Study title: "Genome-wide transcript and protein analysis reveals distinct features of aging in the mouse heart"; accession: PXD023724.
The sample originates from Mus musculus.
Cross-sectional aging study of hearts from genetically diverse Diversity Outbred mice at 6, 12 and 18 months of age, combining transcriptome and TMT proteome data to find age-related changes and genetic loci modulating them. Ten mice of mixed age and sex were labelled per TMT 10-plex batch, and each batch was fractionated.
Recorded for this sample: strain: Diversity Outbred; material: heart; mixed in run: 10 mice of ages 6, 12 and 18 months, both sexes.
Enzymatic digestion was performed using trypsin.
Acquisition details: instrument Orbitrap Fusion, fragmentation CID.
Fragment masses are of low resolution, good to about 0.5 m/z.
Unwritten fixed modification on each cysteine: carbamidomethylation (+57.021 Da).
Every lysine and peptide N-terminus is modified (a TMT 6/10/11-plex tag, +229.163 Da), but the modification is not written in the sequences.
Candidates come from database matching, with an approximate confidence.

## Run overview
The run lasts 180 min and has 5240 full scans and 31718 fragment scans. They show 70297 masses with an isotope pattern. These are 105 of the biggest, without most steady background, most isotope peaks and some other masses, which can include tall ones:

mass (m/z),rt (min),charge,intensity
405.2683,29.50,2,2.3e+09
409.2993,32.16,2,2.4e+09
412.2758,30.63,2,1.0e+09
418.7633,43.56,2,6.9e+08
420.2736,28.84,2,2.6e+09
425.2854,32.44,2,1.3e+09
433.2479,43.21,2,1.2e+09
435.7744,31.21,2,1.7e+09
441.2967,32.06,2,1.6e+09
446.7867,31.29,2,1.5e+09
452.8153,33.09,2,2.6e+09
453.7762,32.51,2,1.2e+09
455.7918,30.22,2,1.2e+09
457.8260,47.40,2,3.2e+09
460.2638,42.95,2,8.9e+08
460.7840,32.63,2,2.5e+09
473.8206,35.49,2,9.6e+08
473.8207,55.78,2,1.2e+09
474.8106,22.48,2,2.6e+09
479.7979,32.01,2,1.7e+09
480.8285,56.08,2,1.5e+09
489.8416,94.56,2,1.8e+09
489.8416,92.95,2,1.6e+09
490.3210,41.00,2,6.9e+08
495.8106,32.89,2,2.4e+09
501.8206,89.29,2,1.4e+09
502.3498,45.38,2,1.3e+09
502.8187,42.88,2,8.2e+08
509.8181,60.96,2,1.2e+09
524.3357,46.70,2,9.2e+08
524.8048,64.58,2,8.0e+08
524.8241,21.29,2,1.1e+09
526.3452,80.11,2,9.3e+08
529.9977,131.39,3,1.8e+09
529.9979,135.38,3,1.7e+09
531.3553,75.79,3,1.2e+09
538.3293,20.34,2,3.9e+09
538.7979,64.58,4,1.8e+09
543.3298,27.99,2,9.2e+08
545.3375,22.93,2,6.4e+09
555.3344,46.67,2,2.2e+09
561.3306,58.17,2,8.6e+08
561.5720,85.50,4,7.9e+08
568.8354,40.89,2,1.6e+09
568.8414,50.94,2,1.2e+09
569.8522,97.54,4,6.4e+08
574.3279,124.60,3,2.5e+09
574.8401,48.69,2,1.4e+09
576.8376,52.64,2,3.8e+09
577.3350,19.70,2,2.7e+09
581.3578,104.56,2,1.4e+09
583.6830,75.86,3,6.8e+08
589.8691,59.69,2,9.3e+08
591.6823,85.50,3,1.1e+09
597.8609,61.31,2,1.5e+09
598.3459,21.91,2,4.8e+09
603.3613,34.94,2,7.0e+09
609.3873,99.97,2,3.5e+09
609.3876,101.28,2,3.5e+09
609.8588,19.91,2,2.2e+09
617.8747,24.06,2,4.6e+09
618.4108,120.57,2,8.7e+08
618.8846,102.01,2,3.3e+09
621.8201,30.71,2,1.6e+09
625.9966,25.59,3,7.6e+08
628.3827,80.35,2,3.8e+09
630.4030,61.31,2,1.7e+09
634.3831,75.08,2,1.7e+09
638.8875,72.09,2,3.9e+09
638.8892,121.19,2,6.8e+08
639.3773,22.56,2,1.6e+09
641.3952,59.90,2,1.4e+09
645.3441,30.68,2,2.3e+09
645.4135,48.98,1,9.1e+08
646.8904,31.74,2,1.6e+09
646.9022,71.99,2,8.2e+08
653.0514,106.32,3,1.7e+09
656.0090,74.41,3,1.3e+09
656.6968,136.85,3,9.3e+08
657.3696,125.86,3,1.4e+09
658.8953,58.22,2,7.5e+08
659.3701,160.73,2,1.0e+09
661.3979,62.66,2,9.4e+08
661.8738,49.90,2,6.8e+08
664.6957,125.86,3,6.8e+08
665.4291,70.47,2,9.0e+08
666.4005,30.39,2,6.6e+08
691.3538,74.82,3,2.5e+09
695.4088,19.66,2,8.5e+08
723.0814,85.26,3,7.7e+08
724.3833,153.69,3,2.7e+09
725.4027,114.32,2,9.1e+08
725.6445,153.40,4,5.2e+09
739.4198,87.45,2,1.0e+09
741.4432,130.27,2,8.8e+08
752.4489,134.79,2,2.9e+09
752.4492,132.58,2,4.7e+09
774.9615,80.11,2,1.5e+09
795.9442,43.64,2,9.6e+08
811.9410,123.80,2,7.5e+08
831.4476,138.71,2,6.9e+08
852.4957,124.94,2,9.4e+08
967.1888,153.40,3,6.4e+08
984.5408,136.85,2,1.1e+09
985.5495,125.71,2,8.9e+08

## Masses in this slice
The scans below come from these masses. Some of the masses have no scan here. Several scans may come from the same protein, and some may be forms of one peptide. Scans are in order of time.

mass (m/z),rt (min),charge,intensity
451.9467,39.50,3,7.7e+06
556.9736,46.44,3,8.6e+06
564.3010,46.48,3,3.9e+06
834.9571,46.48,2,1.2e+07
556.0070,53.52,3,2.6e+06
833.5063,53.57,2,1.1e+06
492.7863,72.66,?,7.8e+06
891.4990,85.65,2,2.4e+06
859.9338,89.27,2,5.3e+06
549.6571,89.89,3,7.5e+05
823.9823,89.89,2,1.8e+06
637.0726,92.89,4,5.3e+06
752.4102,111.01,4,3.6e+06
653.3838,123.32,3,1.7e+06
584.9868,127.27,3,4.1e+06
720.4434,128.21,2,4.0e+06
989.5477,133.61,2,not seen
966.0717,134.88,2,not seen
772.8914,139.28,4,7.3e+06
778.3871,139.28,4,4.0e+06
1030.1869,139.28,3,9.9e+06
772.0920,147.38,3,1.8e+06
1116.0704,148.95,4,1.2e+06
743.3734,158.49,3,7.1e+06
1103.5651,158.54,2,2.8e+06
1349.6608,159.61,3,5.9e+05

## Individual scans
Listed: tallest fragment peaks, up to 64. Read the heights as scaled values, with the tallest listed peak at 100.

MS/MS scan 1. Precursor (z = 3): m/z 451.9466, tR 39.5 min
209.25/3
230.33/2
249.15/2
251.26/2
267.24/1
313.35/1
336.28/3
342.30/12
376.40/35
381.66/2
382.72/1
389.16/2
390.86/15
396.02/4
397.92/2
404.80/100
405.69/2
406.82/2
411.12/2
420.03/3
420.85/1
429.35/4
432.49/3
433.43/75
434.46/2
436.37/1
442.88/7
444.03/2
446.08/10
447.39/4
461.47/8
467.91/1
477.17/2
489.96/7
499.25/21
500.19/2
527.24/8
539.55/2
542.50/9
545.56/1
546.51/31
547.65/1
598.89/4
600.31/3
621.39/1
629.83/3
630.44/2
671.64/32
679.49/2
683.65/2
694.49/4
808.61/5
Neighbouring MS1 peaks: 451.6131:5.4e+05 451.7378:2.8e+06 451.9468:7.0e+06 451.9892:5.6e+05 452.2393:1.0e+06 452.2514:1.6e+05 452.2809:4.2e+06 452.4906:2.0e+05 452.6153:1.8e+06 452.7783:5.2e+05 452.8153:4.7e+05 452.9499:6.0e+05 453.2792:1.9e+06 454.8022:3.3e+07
Explained peaks: y1 (376.40), y2 (433.43), y3 (546.51), y4++ (342.30), y7++ (499.25), b2 (429.35), b3 (542.50), b4 (671.64), b4++ (336.28), b5 (808.61), b5++ (404.80), b6++ (461.47), prec-H2O+++ (446.08), y2 13C (434.46), y3 13C (547.65)
First choice: QALEHLGK, very high
From: Protein unc-45 homolog B (Unc45b, Q8CGY6)

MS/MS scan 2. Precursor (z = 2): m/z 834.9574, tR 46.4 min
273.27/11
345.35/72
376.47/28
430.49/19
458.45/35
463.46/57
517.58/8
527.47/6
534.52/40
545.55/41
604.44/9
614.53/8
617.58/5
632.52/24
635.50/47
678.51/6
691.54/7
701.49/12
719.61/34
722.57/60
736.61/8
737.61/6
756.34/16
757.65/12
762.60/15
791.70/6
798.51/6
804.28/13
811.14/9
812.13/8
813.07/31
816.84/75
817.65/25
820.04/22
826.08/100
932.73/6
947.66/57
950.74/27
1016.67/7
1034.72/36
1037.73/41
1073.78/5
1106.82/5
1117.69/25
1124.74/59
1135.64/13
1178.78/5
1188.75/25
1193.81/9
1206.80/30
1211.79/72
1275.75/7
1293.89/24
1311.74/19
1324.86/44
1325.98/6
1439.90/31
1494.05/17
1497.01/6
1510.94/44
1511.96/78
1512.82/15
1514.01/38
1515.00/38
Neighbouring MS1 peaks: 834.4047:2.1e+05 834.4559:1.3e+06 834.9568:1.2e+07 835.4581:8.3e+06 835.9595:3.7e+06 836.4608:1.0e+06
Explained peaks: y1 (376.47), y2 (463.46), y3 (534.52), y4 (635.50), y5 (722.57), y7 (950.74), y8 (1037.73), y9 (1124.74), y10 (1211.79), y11 (1324.86), b1 (345.35), b2 (458.45), b3 (545.55), b4 (632.52), b5 (719.61), b7 (947.66), b8 (1034.72), b9 (1135.64), b10 (1206.80), b11 (1293.89), y4-H2O (617.58), y7-H2O (932.73), y9-H2O (1106.82), y10-H2O (1193.81), b3-H2O (527.47), b4-H2O (614.53), b5-H2O (701.49), b8-H2O (1016.67), b9-H2O (1117.69), b10-H2O (1188.75), b11-H2O (1275.75), a2 (430.49), a4 (604.44), a5 (691.54), a10 (1178.78), a3 or y3-NH3 (517.58), prec-H2O++ (826.08), y11 13C (1325.98)
First choice: DLSSSDLSTASK, very high
From: Pregnancy zone protein (Pzp, Q61838)

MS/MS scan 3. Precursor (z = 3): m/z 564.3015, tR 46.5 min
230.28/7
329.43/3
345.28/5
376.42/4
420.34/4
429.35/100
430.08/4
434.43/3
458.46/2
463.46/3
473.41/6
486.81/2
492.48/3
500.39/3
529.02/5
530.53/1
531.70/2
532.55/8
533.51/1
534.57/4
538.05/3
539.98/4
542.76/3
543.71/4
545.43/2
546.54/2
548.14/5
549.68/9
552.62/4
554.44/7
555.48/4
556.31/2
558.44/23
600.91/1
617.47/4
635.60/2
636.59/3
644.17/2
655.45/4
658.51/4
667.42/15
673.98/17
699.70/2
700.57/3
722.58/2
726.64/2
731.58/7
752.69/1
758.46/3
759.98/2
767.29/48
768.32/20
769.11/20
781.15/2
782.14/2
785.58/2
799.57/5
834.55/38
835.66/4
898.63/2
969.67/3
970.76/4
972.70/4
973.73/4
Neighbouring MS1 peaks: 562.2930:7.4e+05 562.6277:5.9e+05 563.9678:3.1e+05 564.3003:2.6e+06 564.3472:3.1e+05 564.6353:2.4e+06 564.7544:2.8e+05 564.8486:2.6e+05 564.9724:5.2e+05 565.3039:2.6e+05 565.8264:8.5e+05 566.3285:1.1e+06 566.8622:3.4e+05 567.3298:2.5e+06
Explained peaks: y1 (376.42), y2 (463.46), y7 (972.70), y11++ (673.98), b1 (345.28), b3 (545.43), b11++ (658.51), prec-H2O+++ (558.44)
First choice: DLSSSDLSTASK plus a sodium ion in place of a proton (+21.982 Da), site not determined, low
From: Pregnancy zone protein (Pzp, Q61838), if the peptide is right

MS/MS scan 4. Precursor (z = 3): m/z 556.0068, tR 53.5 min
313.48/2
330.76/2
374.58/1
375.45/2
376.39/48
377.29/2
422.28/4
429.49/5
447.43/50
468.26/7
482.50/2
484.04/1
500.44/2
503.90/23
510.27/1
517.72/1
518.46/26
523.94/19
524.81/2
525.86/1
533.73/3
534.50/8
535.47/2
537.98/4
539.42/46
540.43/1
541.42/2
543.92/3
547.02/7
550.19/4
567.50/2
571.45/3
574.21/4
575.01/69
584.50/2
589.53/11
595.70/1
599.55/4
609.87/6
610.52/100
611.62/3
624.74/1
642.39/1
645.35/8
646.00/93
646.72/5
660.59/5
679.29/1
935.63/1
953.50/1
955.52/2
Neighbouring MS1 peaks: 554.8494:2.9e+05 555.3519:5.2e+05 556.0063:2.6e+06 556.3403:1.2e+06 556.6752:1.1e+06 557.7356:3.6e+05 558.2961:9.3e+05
Explained peaks: y1 (376.39), y2 (447.43), y3 (518.46), y4 (589.53), y5 (660.59), y10++ (534.50), b5 (599.55), b9 (935.63), b10++ (503.90), b11++ (539.42), b12++ (575.01), b13++ (610.52), b14++ (646.00), prec-H2O+++ (550.19), y1 13C (377.29)
First choice: VAGAAPPAAAAAAAK, very high
From: Elastin (Eln, P54320)

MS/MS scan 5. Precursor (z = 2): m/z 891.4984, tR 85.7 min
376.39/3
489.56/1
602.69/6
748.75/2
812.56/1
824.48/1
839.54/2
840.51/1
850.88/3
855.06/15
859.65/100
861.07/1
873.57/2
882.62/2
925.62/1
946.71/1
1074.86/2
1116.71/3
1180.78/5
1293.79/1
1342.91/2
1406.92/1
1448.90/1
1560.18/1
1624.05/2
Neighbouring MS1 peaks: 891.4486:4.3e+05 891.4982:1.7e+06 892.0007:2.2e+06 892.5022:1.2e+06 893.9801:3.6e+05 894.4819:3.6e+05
Explained peaks: y1 (376.39), y2 (489.56), y3 (602.69), b8 (1180.78), b9 (1293.79), b10 (1406.92), prec-H2O++ (882.62)
First choice: M(+15.99)SMLQTQDIIK, low; MSM(+15.99)LQTQDIIK, very low
From: Delta(3,5)-Delta(2,4)-dienoyl-CoA isomerase, mitochondrial (Ech1, O35459)

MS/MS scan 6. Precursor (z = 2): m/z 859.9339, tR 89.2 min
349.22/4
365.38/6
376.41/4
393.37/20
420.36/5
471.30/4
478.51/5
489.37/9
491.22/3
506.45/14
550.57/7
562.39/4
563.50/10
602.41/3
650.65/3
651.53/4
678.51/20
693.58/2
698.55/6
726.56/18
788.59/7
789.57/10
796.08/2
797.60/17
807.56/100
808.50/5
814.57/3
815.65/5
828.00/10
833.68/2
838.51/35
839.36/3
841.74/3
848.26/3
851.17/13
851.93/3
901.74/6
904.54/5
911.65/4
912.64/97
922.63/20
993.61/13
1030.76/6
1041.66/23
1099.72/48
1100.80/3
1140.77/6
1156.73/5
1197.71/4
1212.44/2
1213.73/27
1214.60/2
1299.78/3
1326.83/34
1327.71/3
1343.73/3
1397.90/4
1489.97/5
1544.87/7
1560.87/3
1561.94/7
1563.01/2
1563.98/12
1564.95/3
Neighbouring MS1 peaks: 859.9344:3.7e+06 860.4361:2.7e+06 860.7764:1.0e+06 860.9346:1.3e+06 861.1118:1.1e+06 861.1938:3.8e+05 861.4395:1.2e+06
Explained peaks: y6 (678.51), y7 (807.56), y8 (922.63), y9 (993.61), y10 (1156.73), y11 (1213.73), b2 (506.45), b3 (563.50), b4 (726.56), b5 (797.60), b6 (912.64), b7 (1041.66), b8 (1140.77), b9 (1197.71), b11 (1397.90), b12 (1544.87), y3-NH3 (376.41), y5-NH3 (562.39), y7-H2O (789.57), y8-H2O (904.54), a1 (365.38), a2 (478.51), a4 (698.55), y3 or b1 (393.37), y12 or b10 (1326.83), prec-H2O++ (851.17), y7 13C (808.50), y11 13C (1214.60)
First choice: YLGYAN(+0.98)EVGEAFR, very high
From: Mitochondrial fission process protein 1 (Mtfp1, Q9CRB8)

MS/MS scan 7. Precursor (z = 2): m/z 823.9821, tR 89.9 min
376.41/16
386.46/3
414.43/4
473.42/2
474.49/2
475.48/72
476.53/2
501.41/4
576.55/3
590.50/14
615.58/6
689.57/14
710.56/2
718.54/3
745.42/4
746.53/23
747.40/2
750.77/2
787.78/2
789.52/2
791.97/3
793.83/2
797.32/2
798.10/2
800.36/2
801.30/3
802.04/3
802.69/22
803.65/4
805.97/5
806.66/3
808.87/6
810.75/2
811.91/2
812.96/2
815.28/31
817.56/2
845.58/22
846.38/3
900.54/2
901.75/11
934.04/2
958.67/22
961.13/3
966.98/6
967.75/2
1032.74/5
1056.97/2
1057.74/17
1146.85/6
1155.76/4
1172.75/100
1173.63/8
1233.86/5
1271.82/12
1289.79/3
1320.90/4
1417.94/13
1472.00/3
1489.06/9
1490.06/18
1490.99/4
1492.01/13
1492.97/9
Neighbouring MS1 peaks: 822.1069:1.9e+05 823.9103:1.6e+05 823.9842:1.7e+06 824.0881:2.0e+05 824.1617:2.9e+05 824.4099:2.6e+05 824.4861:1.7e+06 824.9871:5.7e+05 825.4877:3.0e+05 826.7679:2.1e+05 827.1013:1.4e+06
Explained peaks: y1 (376.41), y2 (475.48), y3 (590.50), y4 (689.57), y5 (802.69), y6 (901.75), y7 (1032.74), y8 (1146.85), y9 (1233.86), y10 (1320.90), b2 (414.43), b3 (501.41), b4 (615.58), b5 (746.53), b6 (845.58), b7 (958.67), b8 (1057.74), b9 (1172.75), b10 (1271.82), b9-NH3 (1155.76), a2 (386.46), a3 (473.42), a5 (718.54), a6 (817.56), prec-H2O++ (815.28), y2 13C (476.53), b5 13C (747.40), y5 13C (803.65), b9 13C (1173.63)
First choice: PSSNMVIVDVK, very high
From: Pregnancy zone protein (Pzp, Q61838)

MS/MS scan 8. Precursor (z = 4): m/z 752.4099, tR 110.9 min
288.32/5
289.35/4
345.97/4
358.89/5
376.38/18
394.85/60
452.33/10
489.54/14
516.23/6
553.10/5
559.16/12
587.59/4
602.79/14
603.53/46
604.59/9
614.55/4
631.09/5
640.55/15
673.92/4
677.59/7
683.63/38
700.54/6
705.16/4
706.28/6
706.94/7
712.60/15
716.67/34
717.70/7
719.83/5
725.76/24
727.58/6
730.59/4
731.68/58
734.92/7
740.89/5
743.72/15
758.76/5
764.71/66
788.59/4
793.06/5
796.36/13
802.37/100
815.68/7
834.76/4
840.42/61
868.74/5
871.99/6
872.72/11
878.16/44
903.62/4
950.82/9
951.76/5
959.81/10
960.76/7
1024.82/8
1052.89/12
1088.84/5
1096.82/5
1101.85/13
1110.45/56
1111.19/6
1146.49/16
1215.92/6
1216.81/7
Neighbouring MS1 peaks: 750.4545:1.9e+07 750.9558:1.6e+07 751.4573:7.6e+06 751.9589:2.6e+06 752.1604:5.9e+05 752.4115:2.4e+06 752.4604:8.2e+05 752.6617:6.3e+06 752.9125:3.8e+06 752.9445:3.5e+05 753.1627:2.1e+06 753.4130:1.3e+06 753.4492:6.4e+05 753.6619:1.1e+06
Explained peaks: no ion series assigned
First choice: no confident match

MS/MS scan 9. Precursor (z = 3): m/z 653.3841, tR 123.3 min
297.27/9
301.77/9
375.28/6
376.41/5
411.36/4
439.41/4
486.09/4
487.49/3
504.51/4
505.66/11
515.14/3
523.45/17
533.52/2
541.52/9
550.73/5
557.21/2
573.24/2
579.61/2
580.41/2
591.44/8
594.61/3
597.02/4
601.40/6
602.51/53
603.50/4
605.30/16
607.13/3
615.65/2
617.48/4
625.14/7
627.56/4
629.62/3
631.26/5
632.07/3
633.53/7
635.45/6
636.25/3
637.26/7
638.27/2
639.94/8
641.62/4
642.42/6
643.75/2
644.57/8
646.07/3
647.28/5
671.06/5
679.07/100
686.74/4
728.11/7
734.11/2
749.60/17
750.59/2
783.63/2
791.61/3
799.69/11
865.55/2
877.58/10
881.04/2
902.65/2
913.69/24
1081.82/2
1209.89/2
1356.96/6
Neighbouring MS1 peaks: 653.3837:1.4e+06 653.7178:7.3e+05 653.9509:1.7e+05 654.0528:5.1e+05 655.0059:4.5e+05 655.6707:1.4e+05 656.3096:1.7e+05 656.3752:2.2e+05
Explained peaks: y3 (602.51), y3++ (301.77), y4 (749.60), y5 (877.58), y5++ (439.41), y7++ (523.45), b5 (799.69), b6 (913.69), b8 (1081.82), b8++ (541.52), b9 (1209.89), b9++ (605.30), b10 (1356.96), b10++ (679.07), y2-H2O (487.49), y2 or b7++ (505.66), y3 13C (603.50), y4 13C (750.59)
First choice: EITIINPAQFPEK, very high
From: Translation factor Guf1, mitochondrial (Guf1, Q8C3X4)

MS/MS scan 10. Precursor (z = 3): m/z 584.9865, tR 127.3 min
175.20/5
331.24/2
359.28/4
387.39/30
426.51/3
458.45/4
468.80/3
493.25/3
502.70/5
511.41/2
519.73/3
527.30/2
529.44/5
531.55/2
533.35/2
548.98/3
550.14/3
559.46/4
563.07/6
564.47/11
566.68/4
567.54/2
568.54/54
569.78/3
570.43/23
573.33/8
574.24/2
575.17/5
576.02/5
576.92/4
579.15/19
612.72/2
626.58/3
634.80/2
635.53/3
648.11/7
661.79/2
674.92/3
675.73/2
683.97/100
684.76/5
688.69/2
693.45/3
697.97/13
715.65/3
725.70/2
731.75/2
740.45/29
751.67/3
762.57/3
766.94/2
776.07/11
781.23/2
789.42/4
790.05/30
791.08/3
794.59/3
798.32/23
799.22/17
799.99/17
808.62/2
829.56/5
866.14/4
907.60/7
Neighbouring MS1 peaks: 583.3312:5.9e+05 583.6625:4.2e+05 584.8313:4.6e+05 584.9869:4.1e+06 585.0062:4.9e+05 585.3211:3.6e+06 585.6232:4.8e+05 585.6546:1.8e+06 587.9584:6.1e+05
Explained peaks: no ion series assigned
First choice: unassigned

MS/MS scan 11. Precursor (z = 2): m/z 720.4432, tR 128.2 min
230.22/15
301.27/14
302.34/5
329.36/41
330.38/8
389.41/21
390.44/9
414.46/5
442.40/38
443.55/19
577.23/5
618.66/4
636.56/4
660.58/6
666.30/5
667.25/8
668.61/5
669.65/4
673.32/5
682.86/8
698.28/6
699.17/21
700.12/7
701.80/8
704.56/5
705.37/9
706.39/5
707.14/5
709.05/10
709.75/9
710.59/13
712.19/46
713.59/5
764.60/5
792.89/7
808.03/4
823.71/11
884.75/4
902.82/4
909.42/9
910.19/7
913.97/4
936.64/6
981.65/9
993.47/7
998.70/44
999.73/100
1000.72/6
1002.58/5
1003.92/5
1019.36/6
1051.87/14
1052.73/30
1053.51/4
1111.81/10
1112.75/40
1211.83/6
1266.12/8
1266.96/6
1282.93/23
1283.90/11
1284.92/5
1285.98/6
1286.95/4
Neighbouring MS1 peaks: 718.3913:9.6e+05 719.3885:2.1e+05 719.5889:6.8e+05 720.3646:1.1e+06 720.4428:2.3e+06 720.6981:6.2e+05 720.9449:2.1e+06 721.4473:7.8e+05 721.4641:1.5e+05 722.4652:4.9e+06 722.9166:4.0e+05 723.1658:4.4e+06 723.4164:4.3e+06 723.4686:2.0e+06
Explained peaks: y3 (389.41), y9 (998.70), y10 (1111.81), b1 (329.36), b2 (442.40), b5 (709.75), b7 (936.64), b8 (1051.87), y6-H2O (713.59), y9-NH3 (981.65), a2 (414.46)
First choice: VLPGILNDTLR, very high
From: Kelch-like protein 40 (Klhl40, Q9D783)

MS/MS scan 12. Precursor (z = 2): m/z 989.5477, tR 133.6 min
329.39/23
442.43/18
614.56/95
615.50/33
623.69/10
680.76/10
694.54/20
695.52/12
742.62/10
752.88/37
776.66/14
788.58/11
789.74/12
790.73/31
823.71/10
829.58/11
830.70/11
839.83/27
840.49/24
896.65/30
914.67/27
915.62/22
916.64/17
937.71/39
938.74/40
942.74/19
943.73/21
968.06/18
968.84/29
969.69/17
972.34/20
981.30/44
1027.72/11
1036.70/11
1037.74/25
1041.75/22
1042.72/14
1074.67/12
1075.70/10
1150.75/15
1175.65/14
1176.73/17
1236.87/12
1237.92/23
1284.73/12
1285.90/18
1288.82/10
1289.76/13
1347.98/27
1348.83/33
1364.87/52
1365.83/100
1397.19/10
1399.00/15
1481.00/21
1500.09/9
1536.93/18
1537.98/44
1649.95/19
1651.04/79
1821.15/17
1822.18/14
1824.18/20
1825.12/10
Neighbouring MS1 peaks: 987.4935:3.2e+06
Explained peaks: y6 (694.54), y7 (823.71), y8 (937.71), y9 (1036.70), y11 (1236.87), y12 (1364.87), y14 (1536.93), y15 (1649.95), b1 (329.39), b2 (442.43), b4 (614.56), b5 (742.62), b6 (829.58), b7 (942.74), b8 (1041.75), b10 (1284.73), b12-H2O (1481.00), a7 (914.67), b4 13C (615.50), b8 13C (1042.72)
First choice: VIGN(+0.98)QSLVNELTFSAR, very high
From: Delta(3,5)-Delta(2,4)-dienoyl-CoA isomerase, mitochondrial (Ech1, O35459)

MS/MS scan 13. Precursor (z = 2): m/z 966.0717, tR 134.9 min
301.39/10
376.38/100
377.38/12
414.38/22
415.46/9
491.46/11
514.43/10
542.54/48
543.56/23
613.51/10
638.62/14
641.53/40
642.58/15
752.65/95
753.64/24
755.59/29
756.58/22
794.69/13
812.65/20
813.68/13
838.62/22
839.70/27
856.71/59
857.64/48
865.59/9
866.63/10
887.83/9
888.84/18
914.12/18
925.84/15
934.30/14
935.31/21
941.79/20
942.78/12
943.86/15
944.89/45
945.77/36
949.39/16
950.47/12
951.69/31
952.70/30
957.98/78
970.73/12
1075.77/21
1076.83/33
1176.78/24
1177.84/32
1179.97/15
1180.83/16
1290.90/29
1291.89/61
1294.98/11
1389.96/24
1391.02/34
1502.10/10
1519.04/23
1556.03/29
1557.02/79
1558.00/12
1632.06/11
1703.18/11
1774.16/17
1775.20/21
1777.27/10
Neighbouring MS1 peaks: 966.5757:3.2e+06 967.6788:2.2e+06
Explained peaks: y1 (376.38), y2 (491.46), y3 (638.62), y4 (752.65), y5 (865.59), y7 (1075.77), y8 (1176.78), y9 (1290.90), y10 (1389.96), b1 (301.39), b2 (414.38), b3 (542.54), b4 (641.53), b5 (755.59), b6 (856.71), b9 (1179.97), b12 (1556.03), b6-H2O (838.62), b6-NH3 (839.70), b7-H2O (951.69), a3 (514.43), a4 (613.51), a7 (941.79), y1 13C (377.38), b3 13C (543.56), b4 13C (642.58), y4 13C (753.64)
First choice: ALQVNTLPLNFDK, very high
From: Pregnancy zone protein (Pzp, Q61838)

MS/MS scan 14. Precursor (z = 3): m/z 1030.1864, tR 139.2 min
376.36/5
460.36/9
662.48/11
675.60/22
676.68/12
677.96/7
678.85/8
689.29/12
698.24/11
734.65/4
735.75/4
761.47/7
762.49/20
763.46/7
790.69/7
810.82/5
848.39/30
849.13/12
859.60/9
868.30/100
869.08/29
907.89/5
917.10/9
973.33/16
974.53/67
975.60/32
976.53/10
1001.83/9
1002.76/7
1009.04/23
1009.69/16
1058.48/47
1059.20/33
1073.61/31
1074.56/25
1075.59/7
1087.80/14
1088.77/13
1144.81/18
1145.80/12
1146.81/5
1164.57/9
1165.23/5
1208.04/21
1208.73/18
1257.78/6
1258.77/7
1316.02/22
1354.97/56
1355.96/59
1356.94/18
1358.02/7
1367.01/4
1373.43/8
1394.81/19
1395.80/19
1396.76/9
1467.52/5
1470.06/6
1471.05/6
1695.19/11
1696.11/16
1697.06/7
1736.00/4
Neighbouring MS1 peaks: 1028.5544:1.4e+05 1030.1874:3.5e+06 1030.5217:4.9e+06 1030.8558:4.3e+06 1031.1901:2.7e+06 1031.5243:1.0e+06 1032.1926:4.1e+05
Explained peaks: y1 (376.36), y3 (675.60), y7 (1087.80), y8 (1144.81), y10 (1354.97), y10++ (677.96), y11 (1470.06), y13 (1695.19), y13++ (848.39), y16++ (1009.04), y17++ (1058.48), y19++ (1164.57), b2 (460.36), b5 (762.49), b6 (859.60), b7 (974.53), b8 (1073.61), b10 (1257.78), b11 (1394.81), b11++ (698.24), b13++ (810.82), b14++ (868.30), b16++ (973.33), b17++ (1001.83), b21++ (1208.04), y3 13C (676.68), b5 13C (763.46), b7 13C (975.60), b8 13C (1074.56), y8 13C (1145.80), y10 13C (1355.96), b11 13C (1395.80), y11 13C (1471.05)
First choice: DDGNMPDVPSHPQDPLGPSLDWLK, very high
From: NADH dehydrogenase [ubiquinone] 1 alpha subcomplex subunit 3 (Ndufa3, Q9CQ91)

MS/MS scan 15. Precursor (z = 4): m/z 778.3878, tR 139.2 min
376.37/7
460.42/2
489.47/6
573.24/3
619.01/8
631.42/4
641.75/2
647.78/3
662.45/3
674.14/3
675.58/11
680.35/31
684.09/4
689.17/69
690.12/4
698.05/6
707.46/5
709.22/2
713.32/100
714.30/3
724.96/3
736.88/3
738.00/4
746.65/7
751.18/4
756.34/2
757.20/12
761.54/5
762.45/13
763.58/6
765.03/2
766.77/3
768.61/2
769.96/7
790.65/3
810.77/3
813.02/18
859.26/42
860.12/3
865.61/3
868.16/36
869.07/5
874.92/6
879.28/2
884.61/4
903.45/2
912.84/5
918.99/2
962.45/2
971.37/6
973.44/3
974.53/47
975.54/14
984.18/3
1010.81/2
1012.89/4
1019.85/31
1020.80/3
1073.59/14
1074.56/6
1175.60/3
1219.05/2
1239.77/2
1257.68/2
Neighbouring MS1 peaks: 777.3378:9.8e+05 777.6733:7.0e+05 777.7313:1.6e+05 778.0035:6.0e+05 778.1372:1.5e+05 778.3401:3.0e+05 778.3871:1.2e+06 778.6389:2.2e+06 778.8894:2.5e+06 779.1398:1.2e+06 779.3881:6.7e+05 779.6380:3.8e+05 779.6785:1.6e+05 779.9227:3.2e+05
Against scan 14, this peptide measures about 21.98 Da heavier. The peaks in common include that scan's b2, b5, b7, b8, b10, y1 and y3. Moved by the same mass, divided by the ion's charge: scan 14's b16++ to 984.18, y13++ to 859.26, y16++ to 1019.85.
Explained peaks: y1 (376.37), y2 (489.47), y3 (675.58), y4 (790.65), y13++ (859.26), y16++ (1019.85), y16+++ (680.35), y17+++ (713.32), b2 (460.42), b4 (631.42), b5 (762.45), b7 (974.53), b8 (1073.59), b10 (1257.68), b16++ (984.18), b5 13C (763.58), b7 13C (975.54), b8 13C (1074.56)
First choice: DDGNMPDVPSHPQDPLGPSLDWLK plus a sodium ion in place of a proton (+21.982 Da), site not determined, high
From: NADH dehydrogenase [ubiquinone] 1 alpha subcomplex subunit 3 (Ndufa3, Q9CQ91)

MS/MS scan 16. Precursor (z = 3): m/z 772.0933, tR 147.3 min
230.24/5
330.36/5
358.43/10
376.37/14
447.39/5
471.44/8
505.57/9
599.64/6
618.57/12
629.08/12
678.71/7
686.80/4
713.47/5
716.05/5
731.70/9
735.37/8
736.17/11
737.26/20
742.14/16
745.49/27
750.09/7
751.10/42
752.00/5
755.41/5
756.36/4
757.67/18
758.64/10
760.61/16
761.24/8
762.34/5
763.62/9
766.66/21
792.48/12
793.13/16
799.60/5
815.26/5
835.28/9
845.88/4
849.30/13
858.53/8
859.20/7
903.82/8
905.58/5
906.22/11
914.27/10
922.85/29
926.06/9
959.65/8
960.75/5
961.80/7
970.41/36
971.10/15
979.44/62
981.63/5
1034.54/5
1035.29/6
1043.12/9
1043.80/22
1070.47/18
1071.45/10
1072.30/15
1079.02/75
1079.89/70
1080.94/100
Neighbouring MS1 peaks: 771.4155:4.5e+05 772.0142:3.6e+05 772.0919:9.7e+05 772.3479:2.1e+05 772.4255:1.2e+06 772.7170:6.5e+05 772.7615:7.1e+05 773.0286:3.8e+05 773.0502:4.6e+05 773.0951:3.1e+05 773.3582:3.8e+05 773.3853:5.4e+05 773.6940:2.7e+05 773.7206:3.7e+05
Explained peaks: no ion series assigned
First choice: no confident match

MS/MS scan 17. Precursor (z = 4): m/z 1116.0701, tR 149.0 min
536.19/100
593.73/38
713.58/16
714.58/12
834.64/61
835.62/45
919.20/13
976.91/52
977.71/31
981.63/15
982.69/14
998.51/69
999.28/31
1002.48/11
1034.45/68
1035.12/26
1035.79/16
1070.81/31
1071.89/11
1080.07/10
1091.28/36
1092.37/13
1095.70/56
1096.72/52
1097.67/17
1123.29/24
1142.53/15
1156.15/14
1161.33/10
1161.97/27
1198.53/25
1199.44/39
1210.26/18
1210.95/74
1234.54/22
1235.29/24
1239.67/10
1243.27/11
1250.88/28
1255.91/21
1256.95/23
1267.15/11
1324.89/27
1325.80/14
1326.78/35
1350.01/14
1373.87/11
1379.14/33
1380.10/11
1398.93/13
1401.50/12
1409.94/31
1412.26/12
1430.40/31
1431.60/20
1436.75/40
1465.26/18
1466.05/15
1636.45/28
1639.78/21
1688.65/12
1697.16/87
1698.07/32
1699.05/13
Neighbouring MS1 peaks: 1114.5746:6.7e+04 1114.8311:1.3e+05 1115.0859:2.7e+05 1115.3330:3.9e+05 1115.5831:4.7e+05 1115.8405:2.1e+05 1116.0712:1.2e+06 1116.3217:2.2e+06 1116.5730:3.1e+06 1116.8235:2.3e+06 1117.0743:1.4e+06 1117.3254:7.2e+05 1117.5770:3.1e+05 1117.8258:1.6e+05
Explained peaks: y7 (713.58), y8 (1070.81), y8++ (536.19), y9++ (593.73), y18++ (1091.28), y20++ (1198.53), y21++ (1255.91), y29+++ (1123.29), y31+++ (1210.26), b5 (834.64), b6 (981.63), b7 (1095.70), b20++ (1234.54), y8 13C (1071.89)
First choice: VYNLDFNPPQVQGIDDITGEPLVQQEDDKPEAVAAR plus a sodium ion in place of a proton (+21.982 Da), site not determined, low
From: Adenylate kinase 4, mitochondrial (Ak4, Q9WUR9), if the peptide is right

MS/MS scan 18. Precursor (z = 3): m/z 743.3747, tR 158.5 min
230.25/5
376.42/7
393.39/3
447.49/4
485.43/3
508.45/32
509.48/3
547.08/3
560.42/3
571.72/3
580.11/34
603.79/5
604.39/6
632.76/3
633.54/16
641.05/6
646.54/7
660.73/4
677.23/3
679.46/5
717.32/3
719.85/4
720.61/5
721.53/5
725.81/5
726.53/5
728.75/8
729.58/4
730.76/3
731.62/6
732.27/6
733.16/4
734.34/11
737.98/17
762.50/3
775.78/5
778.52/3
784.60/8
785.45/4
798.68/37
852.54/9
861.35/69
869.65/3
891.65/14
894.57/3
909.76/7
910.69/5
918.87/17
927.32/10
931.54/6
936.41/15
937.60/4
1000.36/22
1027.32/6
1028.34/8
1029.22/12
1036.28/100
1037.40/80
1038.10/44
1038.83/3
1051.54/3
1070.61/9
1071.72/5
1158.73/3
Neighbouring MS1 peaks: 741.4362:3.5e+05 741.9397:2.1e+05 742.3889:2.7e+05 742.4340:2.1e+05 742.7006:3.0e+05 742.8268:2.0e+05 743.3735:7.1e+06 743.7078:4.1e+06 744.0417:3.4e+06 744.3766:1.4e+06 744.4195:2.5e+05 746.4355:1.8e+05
Explained peaks: y1 (376.42), y2 (447.49), y3 (633.54), y4 (784.60), y5 (931.54), y7 (1158.73), y7++ (580.11), y12++ (861.35), y13++ (918.87), b1 (393.39), b2 (508.45), b4 (679.46), b5 (778.52), b7 (1070.61), b11++ (798.68), b12++ (891.65), b13++ (927.32), b2 13C (509.48), y4 13C (785.45), b7 13C (1071.72)
First choice: YDGNVYENLFEWAK + a sodium ion in place of a proton (+21.982 Da) (site open), high
From: Peroxisomal acyl-coenzyme A oxidase 1 (Acox1, Q9R0H0)

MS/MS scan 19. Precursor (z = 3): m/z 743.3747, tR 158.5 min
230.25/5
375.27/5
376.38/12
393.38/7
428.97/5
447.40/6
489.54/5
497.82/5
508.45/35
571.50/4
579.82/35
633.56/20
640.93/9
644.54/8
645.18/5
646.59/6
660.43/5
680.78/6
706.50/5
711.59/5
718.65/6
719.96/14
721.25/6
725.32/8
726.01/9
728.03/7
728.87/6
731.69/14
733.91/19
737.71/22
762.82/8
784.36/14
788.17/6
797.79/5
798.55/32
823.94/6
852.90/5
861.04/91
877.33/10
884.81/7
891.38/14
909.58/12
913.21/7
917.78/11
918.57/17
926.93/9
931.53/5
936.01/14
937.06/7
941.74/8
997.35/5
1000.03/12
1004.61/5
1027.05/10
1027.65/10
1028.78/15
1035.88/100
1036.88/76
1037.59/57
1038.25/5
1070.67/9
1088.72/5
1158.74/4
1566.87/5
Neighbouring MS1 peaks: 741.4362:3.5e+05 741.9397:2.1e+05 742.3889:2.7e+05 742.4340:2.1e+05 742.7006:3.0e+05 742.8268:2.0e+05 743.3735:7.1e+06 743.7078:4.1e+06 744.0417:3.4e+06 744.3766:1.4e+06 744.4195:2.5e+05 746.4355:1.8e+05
The same precursor as scan 18 and at about the same time. Recurring here: scan 18's y2, y3, y4, y5, y7, y7++, y12++ and y13++.
Explained peaks: y1 (376.38), y2 (447.40), y3 (633.56), y4 (784.36), y5 (931.53), y7 (1158.74), y7++ (579.82), y8++ (644.54), y9++ (726.01), y12++ (861.04), y13++ (918.57), b1 (393.38), b2 (508.45), b6 (941.74), b7 (1070.67), b11++ (798.55), b12++ (891.38), b13++ (926.93), y6-NH3 (1027.65), y13-H2O++ (909.58), prec-H2O+++ (737.71)
First choice: YDGNVYENLFEWAK plus a sodium ion in place of a proton (+21.982 Da), site not determined, high
From: Peroxisomal acyl-coenzyme A oxidase 1 (Acox1, Q9R0H0)

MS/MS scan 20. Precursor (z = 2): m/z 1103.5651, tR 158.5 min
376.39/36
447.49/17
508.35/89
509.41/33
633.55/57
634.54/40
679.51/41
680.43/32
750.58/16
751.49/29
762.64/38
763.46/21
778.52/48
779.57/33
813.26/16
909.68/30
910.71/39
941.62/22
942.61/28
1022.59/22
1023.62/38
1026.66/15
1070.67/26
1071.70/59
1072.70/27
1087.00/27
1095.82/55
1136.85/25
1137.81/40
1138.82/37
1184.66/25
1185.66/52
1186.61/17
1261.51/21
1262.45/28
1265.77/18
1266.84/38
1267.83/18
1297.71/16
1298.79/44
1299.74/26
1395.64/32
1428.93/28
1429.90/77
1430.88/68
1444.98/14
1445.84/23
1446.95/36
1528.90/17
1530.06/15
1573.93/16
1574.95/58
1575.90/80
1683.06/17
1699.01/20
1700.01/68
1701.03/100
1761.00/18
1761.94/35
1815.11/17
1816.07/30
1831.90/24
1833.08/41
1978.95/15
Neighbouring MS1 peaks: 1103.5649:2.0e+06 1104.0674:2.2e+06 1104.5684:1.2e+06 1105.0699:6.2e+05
Compared with scan 18, the neutral mass is about 21.99 Da lighter. Recurring here: scan 18's b2, b4, b5, b7, y1, y2 and y3. Shifted by that mass: that scan's y4 to 762.64, y5 to 909.68, y7 to 1136.85.
Explained peaks: y1 (376.39), y2 (447.49), y3 (633.55), y4 (762.64), y5 (909.68), y6 (1022.59), y7 (1136.85), y8 (1265.77), y9 (1428.93), y12 (1699.01), b2 (508.35), b4 (679.51), b5 (778.52), b6 (941.62), b7 (1070.67), b8 (1184.66), b9 (1297.71), b11 (1573.93), a5 (750.58), b2 13C (509.41), y4 13C (763.46)
First choice: YDGNVYENLFEWAK, very high
From: Peroxisomal acyl-coenzyme A oxidase 1 (Acox1, Q9R0H0)

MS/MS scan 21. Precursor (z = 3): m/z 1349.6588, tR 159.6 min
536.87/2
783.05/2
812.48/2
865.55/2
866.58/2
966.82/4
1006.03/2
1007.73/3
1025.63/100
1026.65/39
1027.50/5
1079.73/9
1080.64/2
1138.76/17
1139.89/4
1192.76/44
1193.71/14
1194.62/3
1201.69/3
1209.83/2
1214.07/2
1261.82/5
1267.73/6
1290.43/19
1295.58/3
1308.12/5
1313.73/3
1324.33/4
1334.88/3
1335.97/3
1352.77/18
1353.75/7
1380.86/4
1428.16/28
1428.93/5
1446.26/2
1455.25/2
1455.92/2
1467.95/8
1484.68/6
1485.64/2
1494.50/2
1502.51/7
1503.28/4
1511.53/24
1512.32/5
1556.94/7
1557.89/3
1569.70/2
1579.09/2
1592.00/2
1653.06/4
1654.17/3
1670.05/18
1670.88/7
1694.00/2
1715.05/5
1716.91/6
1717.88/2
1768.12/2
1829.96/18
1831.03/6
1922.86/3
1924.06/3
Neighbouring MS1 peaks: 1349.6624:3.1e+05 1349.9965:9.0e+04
Explained peaks: y10 (1025.63), y11 (1138.76), y12 (1267.73), y13 (1380.86), y14 (1467.95), y25++ (1428.16), b5 (865.55), b7 (1079.73), b8 (1192.76), b9 (1352.77), b14 (1922.86), b22++ (1455.25), b23++ (1511.53), y10-H2O (1007.73), b22-H2O++ (1446.26), b19++ or y23-H2O++ (1290.43), y10 13C (1026.65), b7 13C (1080.64), y11 13C (1139.89), b8 13C (1193.71), b9 13C (1353.75)
First choice: EQTYNTLLCPQDTELQDN(+0.98)WSLELPPNVVEGSAR, very low; EQTYNTLLCPQ(+0.98)DTELQDNWSLELPPNVVEGSAR, very low; EQTYNTLLCPQDTELQDNWSLELPPNVVEGSAR via the M+1 peak, very low; EQTYNTLLCPQDTELQ(+0.98)DNWSLELPPNVVEGSAR, very low
From: Pregnancy zone protein (Pzp, Q61838), if the peptide is right

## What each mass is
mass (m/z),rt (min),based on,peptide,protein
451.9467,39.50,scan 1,QALEHLGK,Unc45b
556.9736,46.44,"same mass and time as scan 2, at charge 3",DLSSSDLSTASK,Pzp
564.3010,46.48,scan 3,DLSSSDLSTASK with a sodium ion in place of a proton (+21.982 Da) (unlocalised) (only a guess),"Pzp, if the peptide is right"
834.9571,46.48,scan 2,DLSSSDLSTASK,Pzp
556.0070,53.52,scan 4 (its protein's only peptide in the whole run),VAGAAPPAAAAAAAK,Eln (rests on one peptide)
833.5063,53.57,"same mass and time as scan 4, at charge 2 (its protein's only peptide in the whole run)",VAGAAPPAAAAAAAK,Eln (rests on one peptide)
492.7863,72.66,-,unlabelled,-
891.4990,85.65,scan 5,M(+15.99)SMLQTQDIIK (site uncertain),Ech1
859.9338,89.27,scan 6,YLGYAN(+0.98)EVGEAFR,Mtfp1
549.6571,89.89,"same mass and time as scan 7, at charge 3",PSSNMVIVDVK,Pzp
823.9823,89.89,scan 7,PSSNMVIVDVK,Pzp
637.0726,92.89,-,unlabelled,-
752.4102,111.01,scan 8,unlabelled,-
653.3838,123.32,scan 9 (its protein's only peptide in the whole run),EITIINPAQFPEK,Guf1 (rests on one peptide)
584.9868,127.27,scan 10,unlabelled,-
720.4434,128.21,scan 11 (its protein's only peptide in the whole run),VLPGILNDTLR,Klhl40 (rests on one peptide)
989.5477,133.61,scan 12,VIGN(+0.98)QSLVNELTFSAR,Ech1
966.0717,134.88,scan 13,ALQVNTLPLNFDK,Pzp
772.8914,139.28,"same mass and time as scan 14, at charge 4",DDGNMPDVPSHPQDPLGPSLDWLK,Ndufa3
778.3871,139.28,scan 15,"DDGNMPDVPSHPQDPLGPSLDWLK, carrying a sodium ion in place of a proton (+21.982 Da) at an undetermined site",Ndufa3
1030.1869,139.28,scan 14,DDGNMPDVPSHPQDPLGPSLDWLK,Ndufa3
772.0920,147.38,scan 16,unlabelled,-
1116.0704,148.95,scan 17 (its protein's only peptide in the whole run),"VYNLDFNPPQVQGIDDITGEPLVQQEDDKPEAVAAR, carrying a sodium ion in place of a proton (+21.982 Da) at an undetermined site (only a guess)","Ak4, if the peptide is right (rests on one peptide)"
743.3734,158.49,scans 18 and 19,YDGNVYENLFEWAK with a sodium ion in place of a proton (+21.982 Da); the site is not settled,Acox1
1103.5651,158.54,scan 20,YDGNVYENLFEWAK,Acox1
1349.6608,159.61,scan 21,EQTYNTLLCPQDTELQDN(+0.98)WSLELPPNVVEGSAR (only a guess),"Pzp, if the peptide is right"

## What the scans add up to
- Scans 2, 7 and 13: 3 peptides of Pregnancy zone protein (Pzp, Q61838). These scans cover residues 1240-1251, 1361-1373 and 1393-1403 of its 1495 residues. Scans 3 and 21 may belong here too.
- Scans 5 and 12: 2 peptides of Delta(3,5)-Delta(2,4)-dienoyl-CoA isomerase, mitochondrial (Ech1, O35459). These scans cover residues 214-229 and 298-308 of its 327 residues.